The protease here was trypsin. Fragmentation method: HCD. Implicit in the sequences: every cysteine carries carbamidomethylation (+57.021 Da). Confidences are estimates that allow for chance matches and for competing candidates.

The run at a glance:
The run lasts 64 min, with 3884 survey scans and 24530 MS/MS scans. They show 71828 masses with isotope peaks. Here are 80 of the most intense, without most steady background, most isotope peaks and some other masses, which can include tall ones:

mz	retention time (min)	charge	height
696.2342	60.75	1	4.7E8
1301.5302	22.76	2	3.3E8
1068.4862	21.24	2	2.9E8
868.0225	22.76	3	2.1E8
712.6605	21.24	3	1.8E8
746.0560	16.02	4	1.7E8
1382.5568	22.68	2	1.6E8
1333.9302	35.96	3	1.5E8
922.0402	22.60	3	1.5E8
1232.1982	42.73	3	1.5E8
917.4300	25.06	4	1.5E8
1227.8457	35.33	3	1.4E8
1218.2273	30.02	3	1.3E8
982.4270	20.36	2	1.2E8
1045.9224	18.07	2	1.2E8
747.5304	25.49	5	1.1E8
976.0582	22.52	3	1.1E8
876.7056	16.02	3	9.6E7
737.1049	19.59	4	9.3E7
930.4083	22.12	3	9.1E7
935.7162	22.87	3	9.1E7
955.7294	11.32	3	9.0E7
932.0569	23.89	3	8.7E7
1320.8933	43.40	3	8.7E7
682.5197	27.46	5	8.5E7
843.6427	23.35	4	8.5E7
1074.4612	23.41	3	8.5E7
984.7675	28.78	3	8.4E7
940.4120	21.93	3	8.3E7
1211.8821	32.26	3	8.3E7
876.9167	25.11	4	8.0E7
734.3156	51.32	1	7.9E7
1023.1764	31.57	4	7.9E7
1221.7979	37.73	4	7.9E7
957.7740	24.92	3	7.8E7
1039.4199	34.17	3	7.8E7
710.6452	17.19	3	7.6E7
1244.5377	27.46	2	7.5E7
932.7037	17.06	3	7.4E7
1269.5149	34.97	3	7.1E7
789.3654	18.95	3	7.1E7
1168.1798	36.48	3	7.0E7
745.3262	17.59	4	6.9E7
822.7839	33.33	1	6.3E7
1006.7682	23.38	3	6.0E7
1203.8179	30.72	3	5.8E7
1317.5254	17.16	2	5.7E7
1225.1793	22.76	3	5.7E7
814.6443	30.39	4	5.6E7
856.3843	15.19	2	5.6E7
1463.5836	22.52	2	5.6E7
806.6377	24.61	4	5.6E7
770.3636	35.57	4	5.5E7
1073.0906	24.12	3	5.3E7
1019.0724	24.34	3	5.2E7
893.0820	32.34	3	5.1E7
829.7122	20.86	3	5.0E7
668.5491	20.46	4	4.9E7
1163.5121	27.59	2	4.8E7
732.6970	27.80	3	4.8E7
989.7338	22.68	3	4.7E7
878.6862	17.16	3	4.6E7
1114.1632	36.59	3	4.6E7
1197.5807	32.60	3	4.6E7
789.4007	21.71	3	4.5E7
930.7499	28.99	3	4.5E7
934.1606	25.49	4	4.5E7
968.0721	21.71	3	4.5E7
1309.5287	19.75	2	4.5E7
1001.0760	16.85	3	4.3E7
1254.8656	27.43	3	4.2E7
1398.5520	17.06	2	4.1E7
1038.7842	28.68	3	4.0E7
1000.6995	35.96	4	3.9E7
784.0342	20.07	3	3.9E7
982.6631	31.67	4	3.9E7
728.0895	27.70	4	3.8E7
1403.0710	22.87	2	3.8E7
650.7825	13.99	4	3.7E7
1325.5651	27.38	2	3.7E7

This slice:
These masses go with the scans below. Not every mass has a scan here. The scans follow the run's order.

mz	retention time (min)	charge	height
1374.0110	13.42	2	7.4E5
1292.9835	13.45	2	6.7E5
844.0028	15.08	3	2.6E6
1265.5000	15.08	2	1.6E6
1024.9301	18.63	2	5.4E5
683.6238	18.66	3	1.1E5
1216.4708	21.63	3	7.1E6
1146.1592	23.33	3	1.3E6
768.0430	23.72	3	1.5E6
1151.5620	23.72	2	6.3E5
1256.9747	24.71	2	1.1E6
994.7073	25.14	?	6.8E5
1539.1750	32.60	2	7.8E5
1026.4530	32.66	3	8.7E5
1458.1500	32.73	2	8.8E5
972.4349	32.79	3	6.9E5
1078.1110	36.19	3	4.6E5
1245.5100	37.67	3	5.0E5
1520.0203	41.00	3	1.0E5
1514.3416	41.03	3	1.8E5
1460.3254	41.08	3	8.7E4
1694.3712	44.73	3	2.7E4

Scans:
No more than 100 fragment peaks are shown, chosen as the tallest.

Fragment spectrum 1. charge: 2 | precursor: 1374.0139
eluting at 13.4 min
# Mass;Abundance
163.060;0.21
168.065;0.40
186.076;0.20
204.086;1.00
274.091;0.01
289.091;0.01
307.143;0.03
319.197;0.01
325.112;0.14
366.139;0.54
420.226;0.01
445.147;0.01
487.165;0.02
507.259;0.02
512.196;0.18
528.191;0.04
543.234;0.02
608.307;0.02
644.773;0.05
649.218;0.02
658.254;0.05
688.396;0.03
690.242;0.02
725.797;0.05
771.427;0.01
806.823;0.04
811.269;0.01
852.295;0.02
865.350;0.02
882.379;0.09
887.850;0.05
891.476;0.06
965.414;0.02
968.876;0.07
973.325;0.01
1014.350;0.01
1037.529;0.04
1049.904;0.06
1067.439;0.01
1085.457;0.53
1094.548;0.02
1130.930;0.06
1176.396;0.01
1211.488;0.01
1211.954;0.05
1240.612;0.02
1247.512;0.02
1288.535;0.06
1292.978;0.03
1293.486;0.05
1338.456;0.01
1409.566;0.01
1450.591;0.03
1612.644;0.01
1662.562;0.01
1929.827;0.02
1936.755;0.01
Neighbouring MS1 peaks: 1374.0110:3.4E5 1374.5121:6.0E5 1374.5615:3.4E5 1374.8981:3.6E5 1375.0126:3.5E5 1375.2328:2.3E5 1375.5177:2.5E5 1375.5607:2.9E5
Ion assignments: 307.14: y2; 420.23: y3; 507.26: y4; 608.31: y5; 445.15: b4-H2O; 168.07: ox HexNAc-2H2O; 186.08: ox HexNAc-H2O; 204.09: ox HexNAc; 366.14: ox HexHexNAc; 528.19: ox Hex2HexNAc; 543.23: Y1++; 644.77: Y2++; 725.80: Y3++; 806.82: Y4++; 882.38: Y0; 887.85: Y5++; 1085.46: Y1; 1288.54: Y2; 1450.59: Y3; 1612.64: Y4
Assignment: CNTSLCK carrying about 1865 Da of N-glycan of unsettled composition - fairly high, 90%

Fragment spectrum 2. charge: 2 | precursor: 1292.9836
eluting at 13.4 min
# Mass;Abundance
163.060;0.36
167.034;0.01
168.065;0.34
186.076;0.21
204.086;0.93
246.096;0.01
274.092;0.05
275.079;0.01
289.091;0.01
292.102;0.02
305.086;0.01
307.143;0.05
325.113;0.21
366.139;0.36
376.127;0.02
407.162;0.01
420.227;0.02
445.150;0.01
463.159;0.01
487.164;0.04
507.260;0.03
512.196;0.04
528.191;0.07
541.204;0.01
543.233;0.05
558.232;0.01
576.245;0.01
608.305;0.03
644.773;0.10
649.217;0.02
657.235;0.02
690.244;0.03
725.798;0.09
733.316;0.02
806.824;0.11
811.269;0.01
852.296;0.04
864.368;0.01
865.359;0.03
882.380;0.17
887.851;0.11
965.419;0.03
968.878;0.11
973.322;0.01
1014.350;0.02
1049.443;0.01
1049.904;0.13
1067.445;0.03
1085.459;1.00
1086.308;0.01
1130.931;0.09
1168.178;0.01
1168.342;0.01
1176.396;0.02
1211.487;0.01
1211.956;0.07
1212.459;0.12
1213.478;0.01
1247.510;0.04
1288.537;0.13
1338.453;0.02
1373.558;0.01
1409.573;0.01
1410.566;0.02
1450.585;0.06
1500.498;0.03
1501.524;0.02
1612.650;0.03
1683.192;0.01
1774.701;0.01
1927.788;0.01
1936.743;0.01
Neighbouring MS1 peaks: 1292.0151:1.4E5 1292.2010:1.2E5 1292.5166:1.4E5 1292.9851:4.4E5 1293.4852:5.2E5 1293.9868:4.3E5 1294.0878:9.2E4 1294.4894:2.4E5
Ion assignments: 307.14: y2; 420.23: y3; 507.26: y4; 608.31: y5; 275.08: b2; 376.13: b3; 463.16: b4; 576.25: b5; 445.15: b4-H2O; 558.23: b5-H2O; 168.07: ox HexNAc-2H2O; 186.08: ox HexNAc-H2O; 204.09: ox HexNAc; 366.14: ox HexHexNAc; 528.19: ox Hex2HexNAc; 543.23: Y1++; 644.77: Y2++; 725.80: Y3++; 806.82: Y4++; 882.38: Y0; 887.85: Y5++; 1085.46: Y1; 1288.54: Y2; 1450.59: Y3; 1612.65: Y4; 1774.70: Y5
Assignment: CNTSLCK carrying about 1703 Da of N-glycan of unsettled composition - fairly high, 90%

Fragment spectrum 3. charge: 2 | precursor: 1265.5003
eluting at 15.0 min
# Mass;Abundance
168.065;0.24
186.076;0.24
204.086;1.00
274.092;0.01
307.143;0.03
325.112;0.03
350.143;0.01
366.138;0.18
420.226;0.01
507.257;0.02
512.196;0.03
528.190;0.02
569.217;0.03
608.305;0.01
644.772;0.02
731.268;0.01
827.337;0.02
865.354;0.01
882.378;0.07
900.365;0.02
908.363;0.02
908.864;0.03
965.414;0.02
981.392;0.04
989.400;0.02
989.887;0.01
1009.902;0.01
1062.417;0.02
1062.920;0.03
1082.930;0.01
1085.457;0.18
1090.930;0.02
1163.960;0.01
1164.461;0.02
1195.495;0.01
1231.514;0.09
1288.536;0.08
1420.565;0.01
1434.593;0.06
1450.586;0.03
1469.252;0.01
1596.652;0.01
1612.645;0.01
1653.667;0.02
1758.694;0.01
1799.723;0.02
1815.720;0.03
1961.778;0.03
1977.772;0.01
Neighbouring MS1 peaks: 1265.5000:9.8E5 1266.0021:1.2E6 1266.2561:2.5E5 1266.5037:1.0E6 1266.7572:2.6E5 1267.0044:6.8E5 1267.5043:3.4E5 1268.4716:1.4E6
Ion assignments: 307.14: y2; 420.23: y3; 507.26: y4; 608.31: y5; 168.07: ox HexNAc-2H2O; 186.08: ox HexNAc-H2O; 204.09: ox HexNAc; 366.14: ox HexHexNAc; 512.20: ox HexHexNAcFuc; 528.19: ox Hex2HexNAc; 644.77: Y2++; 882.38: Y0; 1085.46: Y1; 1231.51: Y1+Fuc; 1288.54: Y2; 1434.59: Y2+Fuc; 1450.59: Y3; 1612.65: Y4
Assignment: CN(HexNAc5Hex3Fuc1)TSLCK - fairly high, 90%

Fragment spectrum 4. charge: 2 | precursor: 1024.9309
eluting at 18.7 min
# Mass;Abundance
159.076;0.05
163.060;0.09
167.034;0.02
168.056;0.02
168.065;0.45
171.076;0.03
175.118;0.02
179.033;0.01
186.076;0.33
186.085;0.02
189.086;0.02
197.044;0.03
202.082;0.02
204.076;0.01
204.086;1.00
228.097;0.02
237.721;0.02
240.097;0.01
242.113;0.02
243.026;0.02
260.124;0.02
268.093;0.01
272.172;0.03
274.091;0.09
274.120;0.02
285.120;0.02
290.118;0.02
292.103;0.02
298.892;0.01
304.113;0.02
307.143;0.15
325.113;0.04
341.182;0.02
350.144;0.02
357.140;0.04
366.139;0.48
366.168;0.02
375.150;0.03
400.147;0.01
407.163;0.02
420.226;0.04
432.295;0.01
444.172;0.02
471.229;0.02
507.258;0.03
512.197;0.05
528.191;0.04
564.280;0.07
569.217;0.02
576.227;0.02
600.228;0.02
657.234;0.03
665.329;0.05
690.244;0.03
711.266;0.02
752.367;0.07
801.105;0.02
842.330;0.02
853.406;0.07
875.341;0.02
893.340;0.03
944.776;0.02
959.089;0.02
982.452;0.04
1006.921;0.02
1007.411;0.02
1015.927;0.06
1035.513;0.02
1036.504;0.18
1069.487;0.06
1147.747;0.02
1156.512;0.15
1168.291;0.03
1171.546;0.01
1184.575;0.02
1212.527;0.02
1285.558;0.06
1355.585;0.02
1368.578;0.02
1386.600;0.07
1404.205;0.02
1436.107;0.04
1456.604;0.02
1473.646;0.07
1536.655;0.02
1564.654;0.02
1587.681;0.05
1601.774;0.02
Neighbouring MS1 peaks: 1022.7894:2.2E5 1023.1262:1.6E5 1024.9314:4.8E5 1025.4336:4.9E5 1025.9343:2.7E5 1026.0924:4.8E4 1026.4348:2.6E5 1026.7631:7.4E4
Ion assignments: 307.14: y2; 420.23: y3; 507.26: y4; 564.28: y5; 665.33: y6; 752.37: y7; 853.41: y8; 982.45: y9; 1069.49: y10; 1156.51: y11; 1285.56: y12; 1386.60: y13; 1473.65: y14; 1587.68: y15; 159.08: b2; 260.12: b3; 375.15: b4; 576.23: b6; 893.34: b9; 290.12: y2-NH3; 1368.58: y13-H2O; 1456.60: y14-NH3; 242.11: b3-H2O; 357.14: b4-H2O; 444.17: b5-H2O; 875.34: b9-H2O; 1015.93: precursor-H2O++; 304.11: int(TDS)
Assignment: TGTDSNSTESSETSTGSLCK - high, 99%

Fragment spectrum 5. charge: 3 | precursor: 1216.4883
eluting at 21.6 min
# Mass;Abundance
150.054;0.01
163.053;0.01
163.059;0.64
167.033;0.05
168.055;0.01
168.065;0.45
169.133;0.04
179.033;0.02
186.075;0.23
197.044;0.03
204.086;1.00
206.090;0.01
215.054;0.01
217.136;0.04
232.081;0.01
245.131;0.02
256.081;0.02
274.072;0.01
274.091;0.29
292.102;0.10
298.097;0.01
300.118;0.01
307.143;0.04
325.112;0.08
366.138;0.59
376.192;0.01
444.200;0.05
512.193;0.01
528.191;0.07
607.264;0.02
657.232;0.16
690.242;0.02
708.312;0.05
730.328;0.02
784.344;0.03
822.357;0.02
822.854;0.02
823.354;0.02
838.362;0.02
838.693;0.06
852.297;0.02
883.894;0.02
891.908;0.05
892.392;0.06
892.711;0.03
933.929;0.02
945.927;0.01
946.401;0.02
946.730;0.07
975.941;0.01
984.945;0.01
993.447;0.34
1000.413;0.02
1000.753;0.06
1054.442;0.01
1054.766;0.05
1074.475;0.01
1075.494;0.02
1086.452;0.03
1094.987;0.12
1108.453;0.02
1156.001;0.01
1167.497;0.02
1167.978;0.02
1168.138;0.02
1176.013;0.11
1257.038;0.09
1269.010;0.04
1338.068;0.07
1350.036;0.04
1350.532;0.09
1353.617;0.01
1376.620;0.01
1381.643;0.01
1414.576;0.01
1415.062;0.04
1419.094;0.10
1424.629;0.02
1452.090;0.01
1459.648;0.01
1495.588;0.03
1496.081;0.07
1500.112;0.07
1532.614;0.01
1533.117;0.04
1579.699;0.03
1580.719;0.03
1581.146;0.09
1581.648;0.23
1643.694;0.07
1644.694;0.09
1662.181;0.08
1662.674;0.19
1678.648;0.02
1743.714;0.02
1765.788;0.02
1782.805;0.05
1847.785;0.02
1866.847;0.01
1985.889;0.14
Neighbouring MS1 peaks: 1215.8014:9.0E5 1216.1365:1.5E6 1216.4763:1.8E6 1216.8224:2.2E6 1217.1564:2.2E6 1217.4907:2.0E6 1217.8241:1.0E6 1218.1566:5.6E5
Ion assignments: 307.14: y2; 444.20: y3; 607.26: y4; 708.31: y5; 245.13: b2; 1459.65: b13-NH3; 730.33: b13-NH3++; 217.14: a2; 168.07: ox HexNAc-2H2O; 186.08: ox HexNAc-H2O; 204.09: ox HexNAc; 366.14: ox HexHexNAc; 528.19: ox Hex2HexNAc; 784.34: Y3+++; 838.36: Y4+++; 891.91: Y0++; 993.45: Y1++; 1094.99: Y2++; 1176.01: Y3++; 1257.04: Y4++; 1338.07: Y5++; 1782.81: Y0; 1985.89: Y1; 298.10: int(HC); 838.69: Y4+++ M+1
Assignment: LMSTEASQNITYHCK with an N-glycan of about 1865 Da, composition not settled - fairly high, 90%

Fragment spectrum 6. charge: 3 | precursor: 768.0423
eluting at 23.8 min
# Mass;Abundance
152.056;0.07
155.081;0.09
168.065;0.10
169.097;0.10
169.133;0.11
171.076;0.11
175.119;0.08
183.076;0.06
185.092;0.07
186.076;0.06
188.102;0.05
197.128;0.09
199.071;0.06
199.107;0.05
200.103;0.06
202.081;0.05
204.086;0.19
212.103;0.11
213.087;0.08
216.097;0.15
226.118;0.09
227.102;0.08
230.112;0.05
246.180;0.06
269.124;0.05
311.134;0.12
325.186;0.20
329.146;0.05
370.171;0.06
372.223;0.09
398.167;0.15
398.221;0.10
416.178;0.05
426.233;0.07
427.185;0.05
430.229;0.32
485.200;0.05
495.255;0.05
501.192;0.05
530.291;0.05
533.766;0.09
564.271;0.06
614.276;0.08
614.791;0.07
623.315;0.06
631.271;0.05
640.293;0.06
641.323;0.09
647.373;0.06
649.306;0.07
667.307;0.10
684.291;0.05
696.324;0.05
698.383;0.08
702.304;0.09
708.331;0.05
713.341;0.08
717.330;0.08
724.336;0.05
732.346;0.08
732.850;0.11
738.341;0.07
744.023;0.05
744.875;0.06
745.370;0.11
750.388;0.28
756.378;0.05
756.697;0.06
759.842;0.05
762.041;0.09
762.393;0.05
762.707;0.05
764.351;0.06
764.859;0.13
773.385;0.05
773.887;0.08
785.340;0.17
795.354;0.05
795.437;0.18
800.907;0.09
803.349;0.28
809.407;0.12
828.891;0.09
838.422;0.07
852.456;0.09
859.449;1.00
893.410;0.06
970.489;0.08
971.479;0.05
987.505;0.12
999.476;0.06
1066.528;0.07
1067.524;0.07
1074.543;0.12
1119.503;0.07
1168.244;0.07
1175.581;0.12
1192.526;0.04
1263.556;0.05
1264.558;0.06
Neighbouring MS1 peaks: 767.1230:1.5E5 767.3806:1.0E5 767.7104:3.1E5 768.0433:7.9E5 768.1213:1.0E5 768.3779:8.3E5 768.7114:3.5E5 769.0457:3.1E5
Ion assignments: 246.18: y2; 647.37: y6; 762.39: y7; 859.45: y8; 430.23: y8++; 987.51: y9; 1074.54: y10; 1175.58: y11; 750.39: y14++; 800.91: y15++; 329.15: b3; 416.18: b4; 631.27: b6; 702.30: b7; 803.35: b8; 999.48: b10; 745.37: y7-NH3; 970.49: y9-NH3; 183.08: b2-H2O; 311.13: b3-H2O; 398.17: b4-H2O; 485.20: b5-H2O; 684.29: b7-H2O; 785.34: b8-H2O; 971.48: a10; 762.04: precursor-H2O+++; 325.19: int(PVQ); 426.23: int(TPVQ); 501.19: int(PDSSN); 614.28: int(PDSSNI); 641.32: int(PVQTSQ)
Assignment: EAQSSQATPVQTSQPDSSNIVK - high, 99%

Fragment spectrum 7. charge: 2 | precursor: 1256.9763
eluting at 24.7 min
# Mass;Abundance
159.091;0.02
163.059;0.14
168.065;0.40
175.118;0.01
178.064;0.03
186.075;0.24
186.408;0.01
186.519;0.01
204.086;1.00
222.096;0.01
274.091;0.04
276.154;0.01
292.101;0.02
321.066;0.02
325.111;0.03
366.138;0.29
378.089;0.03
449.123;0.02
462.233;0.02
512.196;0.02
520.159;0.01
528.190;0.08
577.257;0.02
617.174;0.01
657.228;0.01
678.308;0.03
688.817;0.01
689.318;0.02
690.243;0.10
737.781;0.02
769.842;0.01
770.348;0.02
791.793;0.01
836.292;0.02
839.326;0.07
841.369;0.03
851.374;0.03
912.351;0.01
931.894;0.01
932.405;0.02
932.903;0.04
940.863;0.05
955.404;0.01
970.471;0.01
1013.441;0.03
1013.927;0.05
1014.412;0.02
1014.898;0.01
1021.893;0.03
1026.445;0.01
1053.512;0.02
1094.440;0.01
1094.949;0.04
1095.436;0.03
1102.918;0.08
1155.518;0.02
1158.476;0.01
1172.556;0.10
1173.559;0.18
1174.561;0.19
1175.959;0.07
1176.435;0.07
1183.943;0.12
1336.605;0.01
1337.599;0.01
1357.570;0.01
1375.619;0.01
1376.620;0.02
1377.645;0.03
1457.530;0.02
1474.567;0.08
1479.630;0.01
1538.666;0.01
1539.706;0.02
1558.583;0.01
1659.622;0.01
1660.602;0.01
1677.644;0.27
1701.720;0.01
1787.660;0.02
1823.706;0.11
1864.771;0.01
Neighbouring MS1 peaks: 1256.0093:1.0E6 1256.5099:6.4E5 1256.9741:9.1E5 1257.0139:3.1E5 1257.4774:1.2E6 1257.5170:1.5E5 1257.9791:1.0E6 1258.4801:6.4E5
Ion assignments: 276.15: y2; 462.23: y3; 577.26: y4; 678.31: y5; 841.37: y6; 955.40: y7; 1026.45: y8; 321.07: b2; 378.09: b3; 449.12: b4; 520.16: b5; 617.17: b6-NH3; 168.07: ox HexNAc-2H2O; 186.08: ox HexNAc-H2O; 204.09: ox HexNAc; 366.14: ox HexHexNAc; 512.20: ox HexHexNAcFuc; 528.19: ox Hex2HexNAc; 737.78: Y0++; 839.33: Y1++; 912.35: Y1+Fuc++; 940.86: Y2++; 1021.89: Y3++; 1102.92: Y4++; 1183.94: Y5++; 1474.57: Y0; 1677.64: Y1; 1823.71: Y1+Fuc; 159.09: W immonium
Assignment: CCGAANYTDWEK carrying about 1038 Da of N-glycan of unsettled composition - fairly high, 90%

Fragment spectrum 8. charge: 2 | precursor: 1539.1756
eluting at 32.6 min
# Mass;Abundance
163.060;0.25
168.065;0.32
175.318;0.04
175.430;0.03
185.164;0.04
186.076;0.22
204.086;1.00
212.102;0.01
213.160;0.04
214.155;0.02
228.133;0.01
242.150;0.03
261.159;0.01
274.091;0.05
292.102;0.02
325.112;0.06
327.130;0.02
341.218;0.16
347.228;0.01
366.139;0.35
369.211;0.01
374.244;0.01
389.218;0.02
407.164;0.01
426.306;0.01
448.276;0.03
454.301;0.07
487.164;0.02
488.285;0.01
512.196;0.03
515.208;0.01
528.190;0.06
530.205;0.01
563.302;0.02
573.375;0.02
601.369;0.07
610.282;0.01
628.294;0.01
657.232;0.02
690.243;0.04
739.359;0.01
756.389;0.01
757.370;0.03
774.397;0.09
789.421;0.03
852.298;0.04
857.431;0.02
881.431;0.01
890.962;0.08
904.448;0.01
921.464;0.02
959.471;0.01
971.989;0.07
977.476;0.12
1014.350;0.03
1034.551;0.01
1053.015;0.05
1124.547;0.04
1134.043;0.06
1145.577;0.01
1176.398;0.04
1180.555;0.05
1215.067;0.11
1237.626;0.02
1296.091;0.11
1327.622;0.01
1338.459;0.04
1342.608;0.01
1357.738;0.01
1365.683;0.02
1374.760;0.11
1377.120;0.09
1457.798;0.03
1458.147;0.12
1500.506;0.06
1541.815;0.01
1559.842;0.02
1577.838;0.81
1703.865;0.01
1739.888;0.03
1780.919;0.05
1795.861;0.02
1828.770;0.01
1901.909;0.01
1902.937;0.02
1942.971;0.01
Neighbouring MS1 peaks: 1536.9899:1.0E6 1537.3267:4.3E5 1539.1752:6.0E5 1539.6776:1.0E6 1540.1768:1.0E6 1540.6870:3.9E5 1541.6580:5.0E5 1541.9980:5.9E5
Ion assignments: 347.23: y3; 448.28: y4; 563.30: y5; 774.40: y7; 921.46: y8; 1034.55: y9; 213.16: b2; 341.22: b3; 454.30: b4; 601.37: b5; 756.39: y7-H2O; 757.37: y7-NH3; 1145.58: y10-NH3; 185.16: a2; 426.31: a4; 573.38: a5; 168.07: ox HexNAc-2H2O; 186.08: ox HexNAc-H2O; 204.09: ox HexNAc; 366.14: ox HexHexNAc; 528.19: ox Hex2HexNAc; 789.42: Y1++; 890.96: Y2++; 971.99: Y3++; 1053.02: Y4++; 1134.04: Y5++; 1374.76: Y0; 1577.84: Y1; 1780.92: Y2; 1942.97: Y3; 212.10: int(PN); 214.16: int(QL-CO); 228.13: int(VQ); 242.15: int(QL); 261.16: int(LF); 327.13: int(PND); 389.22: int(QLF); 488.29: int(VQLF); 515.21: int(PNDTS); 628.29: int(PNDTSL)
Assignment: LVQLFPNDTSLK carrying about 1703 Da of N-glycan of unsettled composition - fairly high, 90%

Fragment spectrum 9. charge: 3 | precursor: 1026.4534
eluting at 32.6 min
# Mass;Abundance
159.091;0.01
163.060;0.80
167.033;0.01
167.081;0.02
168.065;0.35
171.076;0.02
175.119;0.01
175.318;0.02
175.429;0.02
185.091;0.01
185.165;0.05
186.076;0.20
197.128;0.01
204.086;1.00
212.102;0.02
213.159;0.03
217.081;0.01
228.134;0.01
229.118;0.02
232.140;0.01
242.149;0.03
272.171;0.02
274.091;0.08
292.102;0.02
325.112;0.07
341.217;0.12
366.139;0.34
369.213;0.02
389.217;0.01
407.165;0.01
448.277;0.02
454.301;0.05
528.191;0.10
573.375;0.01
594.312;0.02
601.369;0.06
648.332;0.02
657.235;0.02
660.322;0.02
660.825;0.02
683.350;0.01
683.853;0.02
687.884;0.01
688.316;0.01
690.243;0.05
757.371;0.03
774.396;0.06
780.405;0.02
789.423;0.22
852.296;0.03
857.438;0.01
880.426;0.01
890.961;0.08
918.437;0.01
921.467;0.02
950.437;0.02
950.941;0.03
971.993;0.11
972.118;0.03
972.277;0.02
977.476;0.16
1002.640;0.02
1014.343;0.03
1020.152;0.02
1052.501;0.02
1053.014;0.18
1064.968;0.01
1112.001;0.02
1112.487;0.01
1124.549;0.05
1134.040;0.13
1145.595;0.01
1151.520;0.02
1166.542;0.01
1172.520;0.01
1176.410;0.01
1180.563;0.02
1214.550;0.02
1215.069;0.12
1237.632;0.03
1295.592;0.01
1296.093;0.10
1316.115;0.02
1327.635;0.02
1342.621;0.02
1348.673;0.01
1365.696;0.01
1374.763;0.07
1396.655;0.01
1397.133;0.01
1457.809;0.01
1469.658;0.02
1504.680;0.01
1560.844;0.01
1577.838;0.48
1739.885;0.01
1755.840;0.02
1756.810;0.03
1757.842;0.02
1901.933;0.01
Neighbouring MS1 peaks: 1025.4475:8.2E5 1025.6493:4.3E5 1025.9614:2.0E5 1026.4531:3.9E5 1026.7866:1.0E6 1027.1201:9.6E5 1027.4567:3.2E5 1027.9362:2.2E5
Ion assignments: 448.28: y4; 774.40: y7; 921.47: y8; 213.16: b2; 341.22: b3; 454.30: b4; 601.37: b5; 660.32: y6-NH3; 757.37: y7-NH3; 185.17: a2; 573.38: a5; 168.07: ox HexNAc-2H2O; 186.08: ox HexNAc-H2O; 204.09: ox HexNAc; 366.14: ox HexHexNAc; 528.19: ox Hex2HexNAc; 594.31: Y2+++; 648.33: Y3+++; 687.88: Y0++; 789.42: Y1++; 890.96: Y2++; 971.99: Y3++; 1053.01: Y4++; 1134.04: Y5++; 1374.76: Y0; 1577.84: Y1; 212.10: int(PN); 217.08: int(DT); 228.13: int(VQ); 242.15: int(QL); 389.22: int(QLF)
Assignment: LVQLFPNDTSLK, glycosylated (about 1703 Da of glycan, composition uncertain) - fairly high, 90%

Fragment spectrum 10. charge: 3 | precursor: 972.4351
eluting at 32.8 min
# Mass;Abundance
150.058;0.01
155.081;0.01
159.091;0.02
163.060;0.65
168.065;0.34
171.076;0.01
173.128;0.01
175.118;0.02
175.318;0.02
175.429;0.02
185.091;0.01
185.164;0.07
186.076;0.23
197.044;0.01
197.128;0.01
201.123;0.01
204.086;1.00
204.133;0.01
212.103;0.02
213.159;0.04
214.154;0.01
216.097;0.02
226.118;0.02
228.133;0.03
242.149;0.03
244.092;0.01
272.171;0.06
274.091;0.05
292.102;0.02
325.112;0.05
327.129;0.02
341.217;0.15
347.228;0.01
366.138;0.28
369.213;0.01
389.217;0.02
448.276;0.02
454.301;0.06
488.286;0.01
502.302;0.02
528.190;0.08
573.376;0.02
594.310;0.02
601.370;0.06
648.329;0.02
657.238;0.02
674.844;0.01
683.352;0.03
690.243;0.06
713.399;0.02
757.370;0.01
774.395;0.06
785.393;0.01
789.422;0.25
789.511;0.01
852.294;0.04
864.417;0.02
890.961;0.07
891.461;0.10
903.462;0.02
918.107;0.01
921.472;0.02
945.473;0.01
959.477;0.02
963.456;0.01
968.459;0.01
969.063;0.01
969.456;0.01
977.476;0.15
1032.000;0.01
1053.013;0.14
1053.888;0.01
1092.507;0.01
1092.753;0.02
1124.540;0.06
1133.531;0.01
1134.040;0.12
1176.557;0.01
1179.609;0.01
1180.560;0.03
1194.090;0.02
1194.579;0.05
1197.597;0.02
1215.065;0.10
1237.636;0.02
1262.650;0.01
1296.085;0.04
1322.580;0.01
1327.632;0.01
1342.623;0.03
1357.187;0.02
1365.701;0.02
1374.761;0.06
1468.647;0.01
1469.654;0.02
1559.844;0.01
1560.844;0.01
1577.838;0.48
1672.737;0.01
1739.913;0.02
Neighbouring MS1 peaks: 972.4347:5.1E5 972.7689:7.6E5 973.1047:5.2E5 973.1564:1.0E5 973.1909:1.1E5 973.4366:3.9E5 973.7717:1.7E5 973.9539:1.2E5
Ion assignments: 347.23: y3; 448.28: y4; 774.40: y7; 921.47: y8; 213.16: b2; 341.22: b3; 454.30: b4; 601.37: b5; 757.37: y7-NH3; 903.46: y8-H2O; 185.16: a2; 573.38: a5; 168.07: ox HexNAc-2H2O; 186.08: ox HexNAc-H2O; 204.09: ox HexNAc; 366.14: ox HexHexNAc; 528.19: ox Hex2HexNAc; 594.31: Y2+++; 648.33: Y3+++; 789.42: Y1++; 890.96: Y2++; 1053.01: Y4++; 1134.04: Y5++; 1374.76: Y0; 1577.84: Y1; 173.13: int(SL-CO); 201.12: int(SL); 212.10: int(PN); 214.15: int(QL-CO); 228.13: int(VQ); 242.15: int(QL); 327.13: int(PND); 389.22: int(QLF); 488.29: int(VQLF); 891.46: Y2++ M+1
Assignment: LVQLFPNDTSLK carrying about 1541 Da of N-glycan of unsettled composition - fairly high, 90%

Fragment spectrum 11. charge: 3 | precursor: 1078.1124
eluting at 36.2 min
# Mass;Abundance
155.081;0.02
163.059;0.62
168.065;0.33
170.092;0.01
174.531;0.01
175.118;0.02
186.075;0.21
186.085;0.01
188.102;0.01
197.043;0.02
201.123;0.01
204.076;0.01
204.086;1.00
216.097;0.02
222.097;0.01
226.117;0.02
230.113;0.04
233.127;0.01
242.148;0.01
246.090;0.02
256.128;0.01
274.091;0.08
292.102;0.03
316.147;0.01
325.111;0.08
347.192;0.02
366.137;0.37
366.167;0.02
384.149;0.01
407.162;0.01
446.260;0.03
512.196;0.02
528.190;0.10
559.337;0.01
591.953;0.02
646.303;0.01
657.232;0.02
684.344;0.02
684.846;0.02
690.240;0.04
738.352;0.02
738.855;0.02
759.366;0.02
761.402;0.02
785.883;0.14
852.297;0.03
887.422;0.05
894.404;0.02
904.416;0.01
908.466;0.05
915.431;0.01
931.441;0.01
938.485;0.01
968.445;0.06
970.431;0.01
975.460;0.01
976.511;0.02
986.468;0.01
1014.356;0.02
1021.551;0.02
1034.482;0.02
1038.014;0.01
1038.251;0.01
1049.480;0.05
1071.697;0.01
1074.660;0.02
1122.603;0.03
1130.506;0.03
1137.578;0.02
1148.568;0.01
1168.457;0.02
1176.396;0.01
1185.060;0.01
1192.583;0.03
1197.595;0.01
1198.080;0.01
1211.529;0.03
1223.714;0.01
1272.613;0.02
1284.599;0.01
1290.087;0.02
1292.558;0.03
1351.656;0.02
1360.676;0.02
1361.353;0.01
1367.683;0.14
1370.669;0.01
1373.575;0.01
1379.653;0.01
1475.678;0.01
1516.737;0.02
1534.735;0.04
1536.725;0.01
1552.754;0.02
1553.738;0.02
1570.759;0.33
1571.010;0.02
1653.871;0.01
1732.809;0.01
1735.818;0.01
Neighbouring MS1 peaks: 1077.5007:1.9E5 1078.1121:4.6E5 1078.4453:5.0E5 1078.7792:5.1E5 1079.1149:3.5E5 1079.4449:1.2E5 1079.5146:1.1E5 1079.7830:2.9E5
Ion assignments: 347.19: y3; 446.26: y4; 761.40: y7; 908.47: y8; 1021.55: y9; 1122.60: y10; 246.09: b2; 904.42: b8-H2O; 168.07: ox HexNAc-2H2O; 186.08: ox HexNAc-H2O; 204.09: ox HexNAc; 366.14: ox HexHexNAc; 528.19: ox Hex2HexNAc; 591.95: Y2+++; 684.34: Y0++; 785.88: Y1++; 887.42: Y2++; 968.45: Y3++; 1049.48: Y4++; 1130.51: Y5++; 1367.68: Y0; 1570.76: Y1; 316.15: int(SDL); 684.85: Y0++ M+1
Assignment: NMTLFSDLVAEK with an N-glycan of about 1865 Da, composition not settled - fairly high, 90%

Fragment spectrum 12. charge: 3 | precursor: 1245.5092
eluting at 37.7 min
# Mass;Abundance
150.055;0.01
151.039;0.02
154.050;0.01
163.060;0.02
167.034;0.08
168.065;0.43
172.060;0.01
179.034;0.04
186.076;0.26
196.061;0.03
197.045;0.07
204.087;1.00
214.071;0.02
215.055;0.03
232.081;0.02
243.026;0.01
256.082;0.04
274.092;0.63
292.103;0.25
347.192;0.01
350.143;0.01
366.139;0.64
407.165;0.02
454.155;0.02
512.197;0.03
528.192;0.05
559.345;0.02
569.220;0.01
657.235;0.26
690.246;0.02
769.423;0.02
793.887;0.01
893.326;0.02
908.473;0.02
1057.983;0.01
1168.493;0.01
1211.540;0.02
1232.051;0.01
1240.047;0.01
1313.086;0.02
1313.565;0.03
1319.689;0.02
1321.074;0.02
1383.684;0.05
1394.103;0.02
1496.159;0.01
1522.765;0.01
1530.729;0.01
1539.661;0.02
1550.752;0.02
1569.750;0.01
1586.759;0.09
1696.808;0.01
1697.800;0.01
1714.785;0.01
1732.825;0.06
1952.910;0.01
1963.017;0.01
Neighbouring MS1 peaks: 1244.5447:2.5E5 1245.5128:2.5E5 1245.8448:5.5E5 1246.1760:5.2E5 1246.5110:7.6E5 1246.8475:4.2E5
Ion assignments: 347.19: y3; 559.35: y5; 908.47: y8; 168.07: ox HexNAc-2H2O; 186.08: ox HexNAc-H2O; 204.09: ox HexNAc; 274.09: ox NeuAc-H2O; 292.10: ox NeuAc; 366.14: ox HexHexNAc; 512.20: ox HexHexNAcFuc; 528.19: ox Hex2HexNAc; 657.24: ox HexHexNAcNeuAc; 793.89: Y1++; 1383.68: Y0; 1586.76: Y1; 1732.83: Y1+Fuc
Assignment: N(HexNAc4Hex5Fuc1NeuAc2)M(ox)TLFSDLVAEK - fairly high, 90%

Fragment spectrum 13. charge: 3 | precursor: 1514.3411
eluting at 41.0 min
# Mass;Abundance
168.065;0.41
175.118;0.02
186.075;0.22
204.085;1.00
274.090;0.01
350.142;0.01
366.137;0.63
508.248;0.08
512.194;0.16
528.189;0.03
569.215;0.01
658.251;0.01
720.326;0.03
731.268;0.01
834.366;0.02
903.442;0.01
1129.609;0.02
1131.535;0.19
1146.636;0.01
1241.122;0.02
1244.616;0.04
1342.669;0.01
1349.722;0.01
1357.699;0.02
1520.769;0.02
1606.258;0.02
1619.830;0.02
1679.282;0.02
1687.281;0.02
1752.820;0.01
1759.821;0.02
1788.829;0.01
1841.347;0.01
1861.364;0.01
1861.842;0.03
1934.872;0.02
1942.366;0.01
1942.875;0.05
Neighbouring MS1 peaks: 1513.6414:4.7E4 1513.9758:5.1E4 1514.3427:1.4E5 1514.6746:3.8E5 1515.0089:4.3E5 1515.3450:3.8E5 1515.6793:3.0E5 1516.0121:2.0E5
Ion assignments: nothing assigned
Assignment: not identified

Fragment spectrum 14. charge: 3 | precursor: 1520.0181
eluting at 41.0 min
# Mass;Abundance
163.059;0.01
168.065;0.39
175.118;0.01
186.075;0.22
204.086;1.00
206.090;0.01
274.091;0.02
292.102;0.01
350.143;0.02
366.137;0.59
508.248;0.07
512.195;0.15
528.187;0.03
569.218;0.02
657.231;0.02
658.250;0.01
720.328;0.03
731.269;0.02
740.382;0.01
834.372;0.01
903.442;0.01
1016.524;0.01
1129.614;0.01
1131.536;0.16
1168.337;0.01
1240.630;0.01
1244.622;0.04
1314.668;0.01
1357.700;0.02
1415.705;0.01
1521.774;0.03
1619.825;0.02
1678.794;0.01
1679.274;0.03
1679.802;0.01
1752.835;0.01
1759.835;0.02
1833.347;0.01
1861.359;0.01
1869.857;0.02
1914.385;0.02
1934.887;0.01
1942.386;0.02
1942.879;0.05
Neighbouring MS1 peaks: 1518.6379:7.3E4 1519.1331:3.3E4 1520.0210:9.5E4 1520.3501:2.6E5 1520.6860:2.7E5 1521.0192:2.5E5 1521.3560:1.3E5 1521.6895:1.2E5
Ion assignments: nothing assigned
Assignment: no confident match

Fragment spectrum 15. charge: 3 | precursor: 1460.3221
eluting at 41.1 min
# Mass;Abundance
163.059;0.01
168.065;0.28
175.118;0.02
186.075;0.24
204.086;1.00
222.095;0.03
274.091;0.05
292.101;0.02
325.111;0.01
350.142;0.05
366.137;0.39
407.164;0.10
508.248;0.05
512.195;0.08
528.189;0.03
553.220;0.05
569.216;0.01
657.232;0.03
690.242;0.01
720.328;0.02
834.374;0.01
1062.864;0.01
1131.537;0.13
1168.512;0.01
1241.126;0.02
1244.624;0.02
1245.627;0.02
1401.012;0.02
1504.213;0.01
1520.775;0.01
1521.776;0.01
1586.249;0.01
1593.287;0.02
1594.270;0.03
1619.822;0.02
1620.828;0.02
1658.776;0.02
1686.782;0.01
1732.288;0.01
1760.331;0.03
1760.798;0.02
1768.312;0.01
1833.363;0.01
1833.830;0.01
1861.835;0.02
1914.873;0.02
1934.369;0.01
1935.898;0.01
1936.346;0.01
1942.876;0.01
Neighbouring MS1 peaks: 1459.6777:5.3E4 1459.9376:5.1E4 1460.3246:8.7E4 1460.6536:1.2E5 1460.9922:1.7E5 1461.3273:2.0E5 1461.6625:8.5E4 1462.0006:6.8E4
Ion assignments: nothing assigned
Assignment: no confident match

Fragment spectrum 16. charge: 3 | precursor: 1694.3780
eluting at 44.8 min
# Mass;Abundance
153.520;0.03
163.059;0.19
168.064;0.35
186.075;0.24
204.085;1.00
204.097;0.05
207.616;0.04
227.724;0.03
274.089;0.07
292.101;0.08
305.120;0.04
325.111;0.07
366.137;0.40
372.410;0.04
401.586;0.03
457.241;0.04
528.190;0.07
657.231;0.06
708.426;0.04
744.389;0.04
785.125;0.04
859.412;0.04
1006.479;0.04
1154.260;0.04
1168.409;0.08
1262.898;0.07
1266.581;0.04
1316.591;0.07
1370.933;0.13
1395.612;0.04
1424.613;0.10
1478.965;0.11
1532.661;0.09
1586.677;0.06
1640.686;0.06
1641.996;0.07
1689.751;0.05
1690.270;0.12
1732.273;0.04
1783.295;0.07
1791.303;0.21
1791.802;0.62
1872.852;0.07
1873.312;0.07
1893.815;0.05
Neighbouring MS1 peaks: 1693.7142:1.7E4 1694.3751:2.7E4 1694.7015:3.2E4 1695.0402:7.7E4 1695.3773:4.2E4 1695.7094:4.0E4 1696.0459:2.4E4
Ion assignments: 457.24: y3; 744.39: y6; 859.41: y7; 1006.48: y8; 1266.58: y10; 1395.61: y11; 168.06: ox HexNAc-2H2O; 186.08: ox HexNAc-H2O; 204.09: ox HexNAc; 366.14: ox HexHexNAc; 528.19: ox Hex2HexNAc; 1689.75: Y0++; 1791.30: Y1++; 1791.80: Y1++ M+1
Assignment: DSLNSSHPISSSVQSSEQIEEMFDSLSYFK, glycosylated (about 1703 Da of glycan, composition uncertain) - fairly high, 90%

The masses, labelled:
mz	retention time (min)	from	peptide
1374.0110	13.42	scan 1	CNTSLCK carrying about 1865 Da of N-glycan of unsettled composition
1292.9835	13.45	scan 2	CNTSLCK plus an N-glycan near 1703 Da; its composition is open
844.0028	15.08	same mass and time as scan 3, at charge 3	CN(HexNAc5Hex3Fuc1)TSLCK
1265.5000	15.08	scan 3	CN(HexNAc5Hex3Fuc1)TSLCK
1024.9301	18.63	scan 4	TGTDSNSTESSETSTGSLCK
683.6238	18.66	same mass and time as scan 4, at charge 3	TGTDSNSTESSETSTGSLCK
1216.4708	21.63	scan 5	LMSTEASQNITYHCK with an N-glycan of about 1865 Da, composition not settled
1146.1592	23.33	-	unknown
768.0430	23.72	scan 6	EAQSSQATPVQTSQPDSSNIVK
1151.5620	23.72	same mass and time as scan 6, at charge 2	EAQSSQATPVQTSQPDSSNIVK
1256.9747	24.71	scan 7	CCGAANYTDWEK with an N-glycan of about 1038 Da, composition not settled
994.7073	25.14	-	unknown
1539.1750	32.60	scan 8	LVQLFPNDTSLK, glycosylated (about 1703 Da of glycan, composition uncertain)
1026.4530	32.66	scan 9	LVQLFPNDTSLK with an N-glycan of about 1703 Da, composition not settled
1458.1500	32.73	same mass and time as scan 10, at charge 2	LVQLFPNDTSLK with an N-glycan of about 1541 Da, composition not settled
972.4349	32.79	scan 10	LVQLFPNDTSLK, glycosylated (about 1541 Da of glycan, composition uncertain)
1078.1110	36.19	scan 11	NMTLFSDLVAEK, glycosylated (about 1865 Da of glycan, composition uncertain)
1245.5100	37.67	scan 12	N(HexNAc4Hex5Fuc1NeuAc2)M(ox)TLFSDLVAEK
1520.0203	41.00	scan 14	unknown
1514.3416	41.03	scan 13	unknown
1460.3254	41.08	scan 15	unknown
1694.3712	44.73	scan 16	DSLNSSHPISSSVQSSEQIEEMFDSLSYFK plus an N-glycan near 1703 Da; its composition is open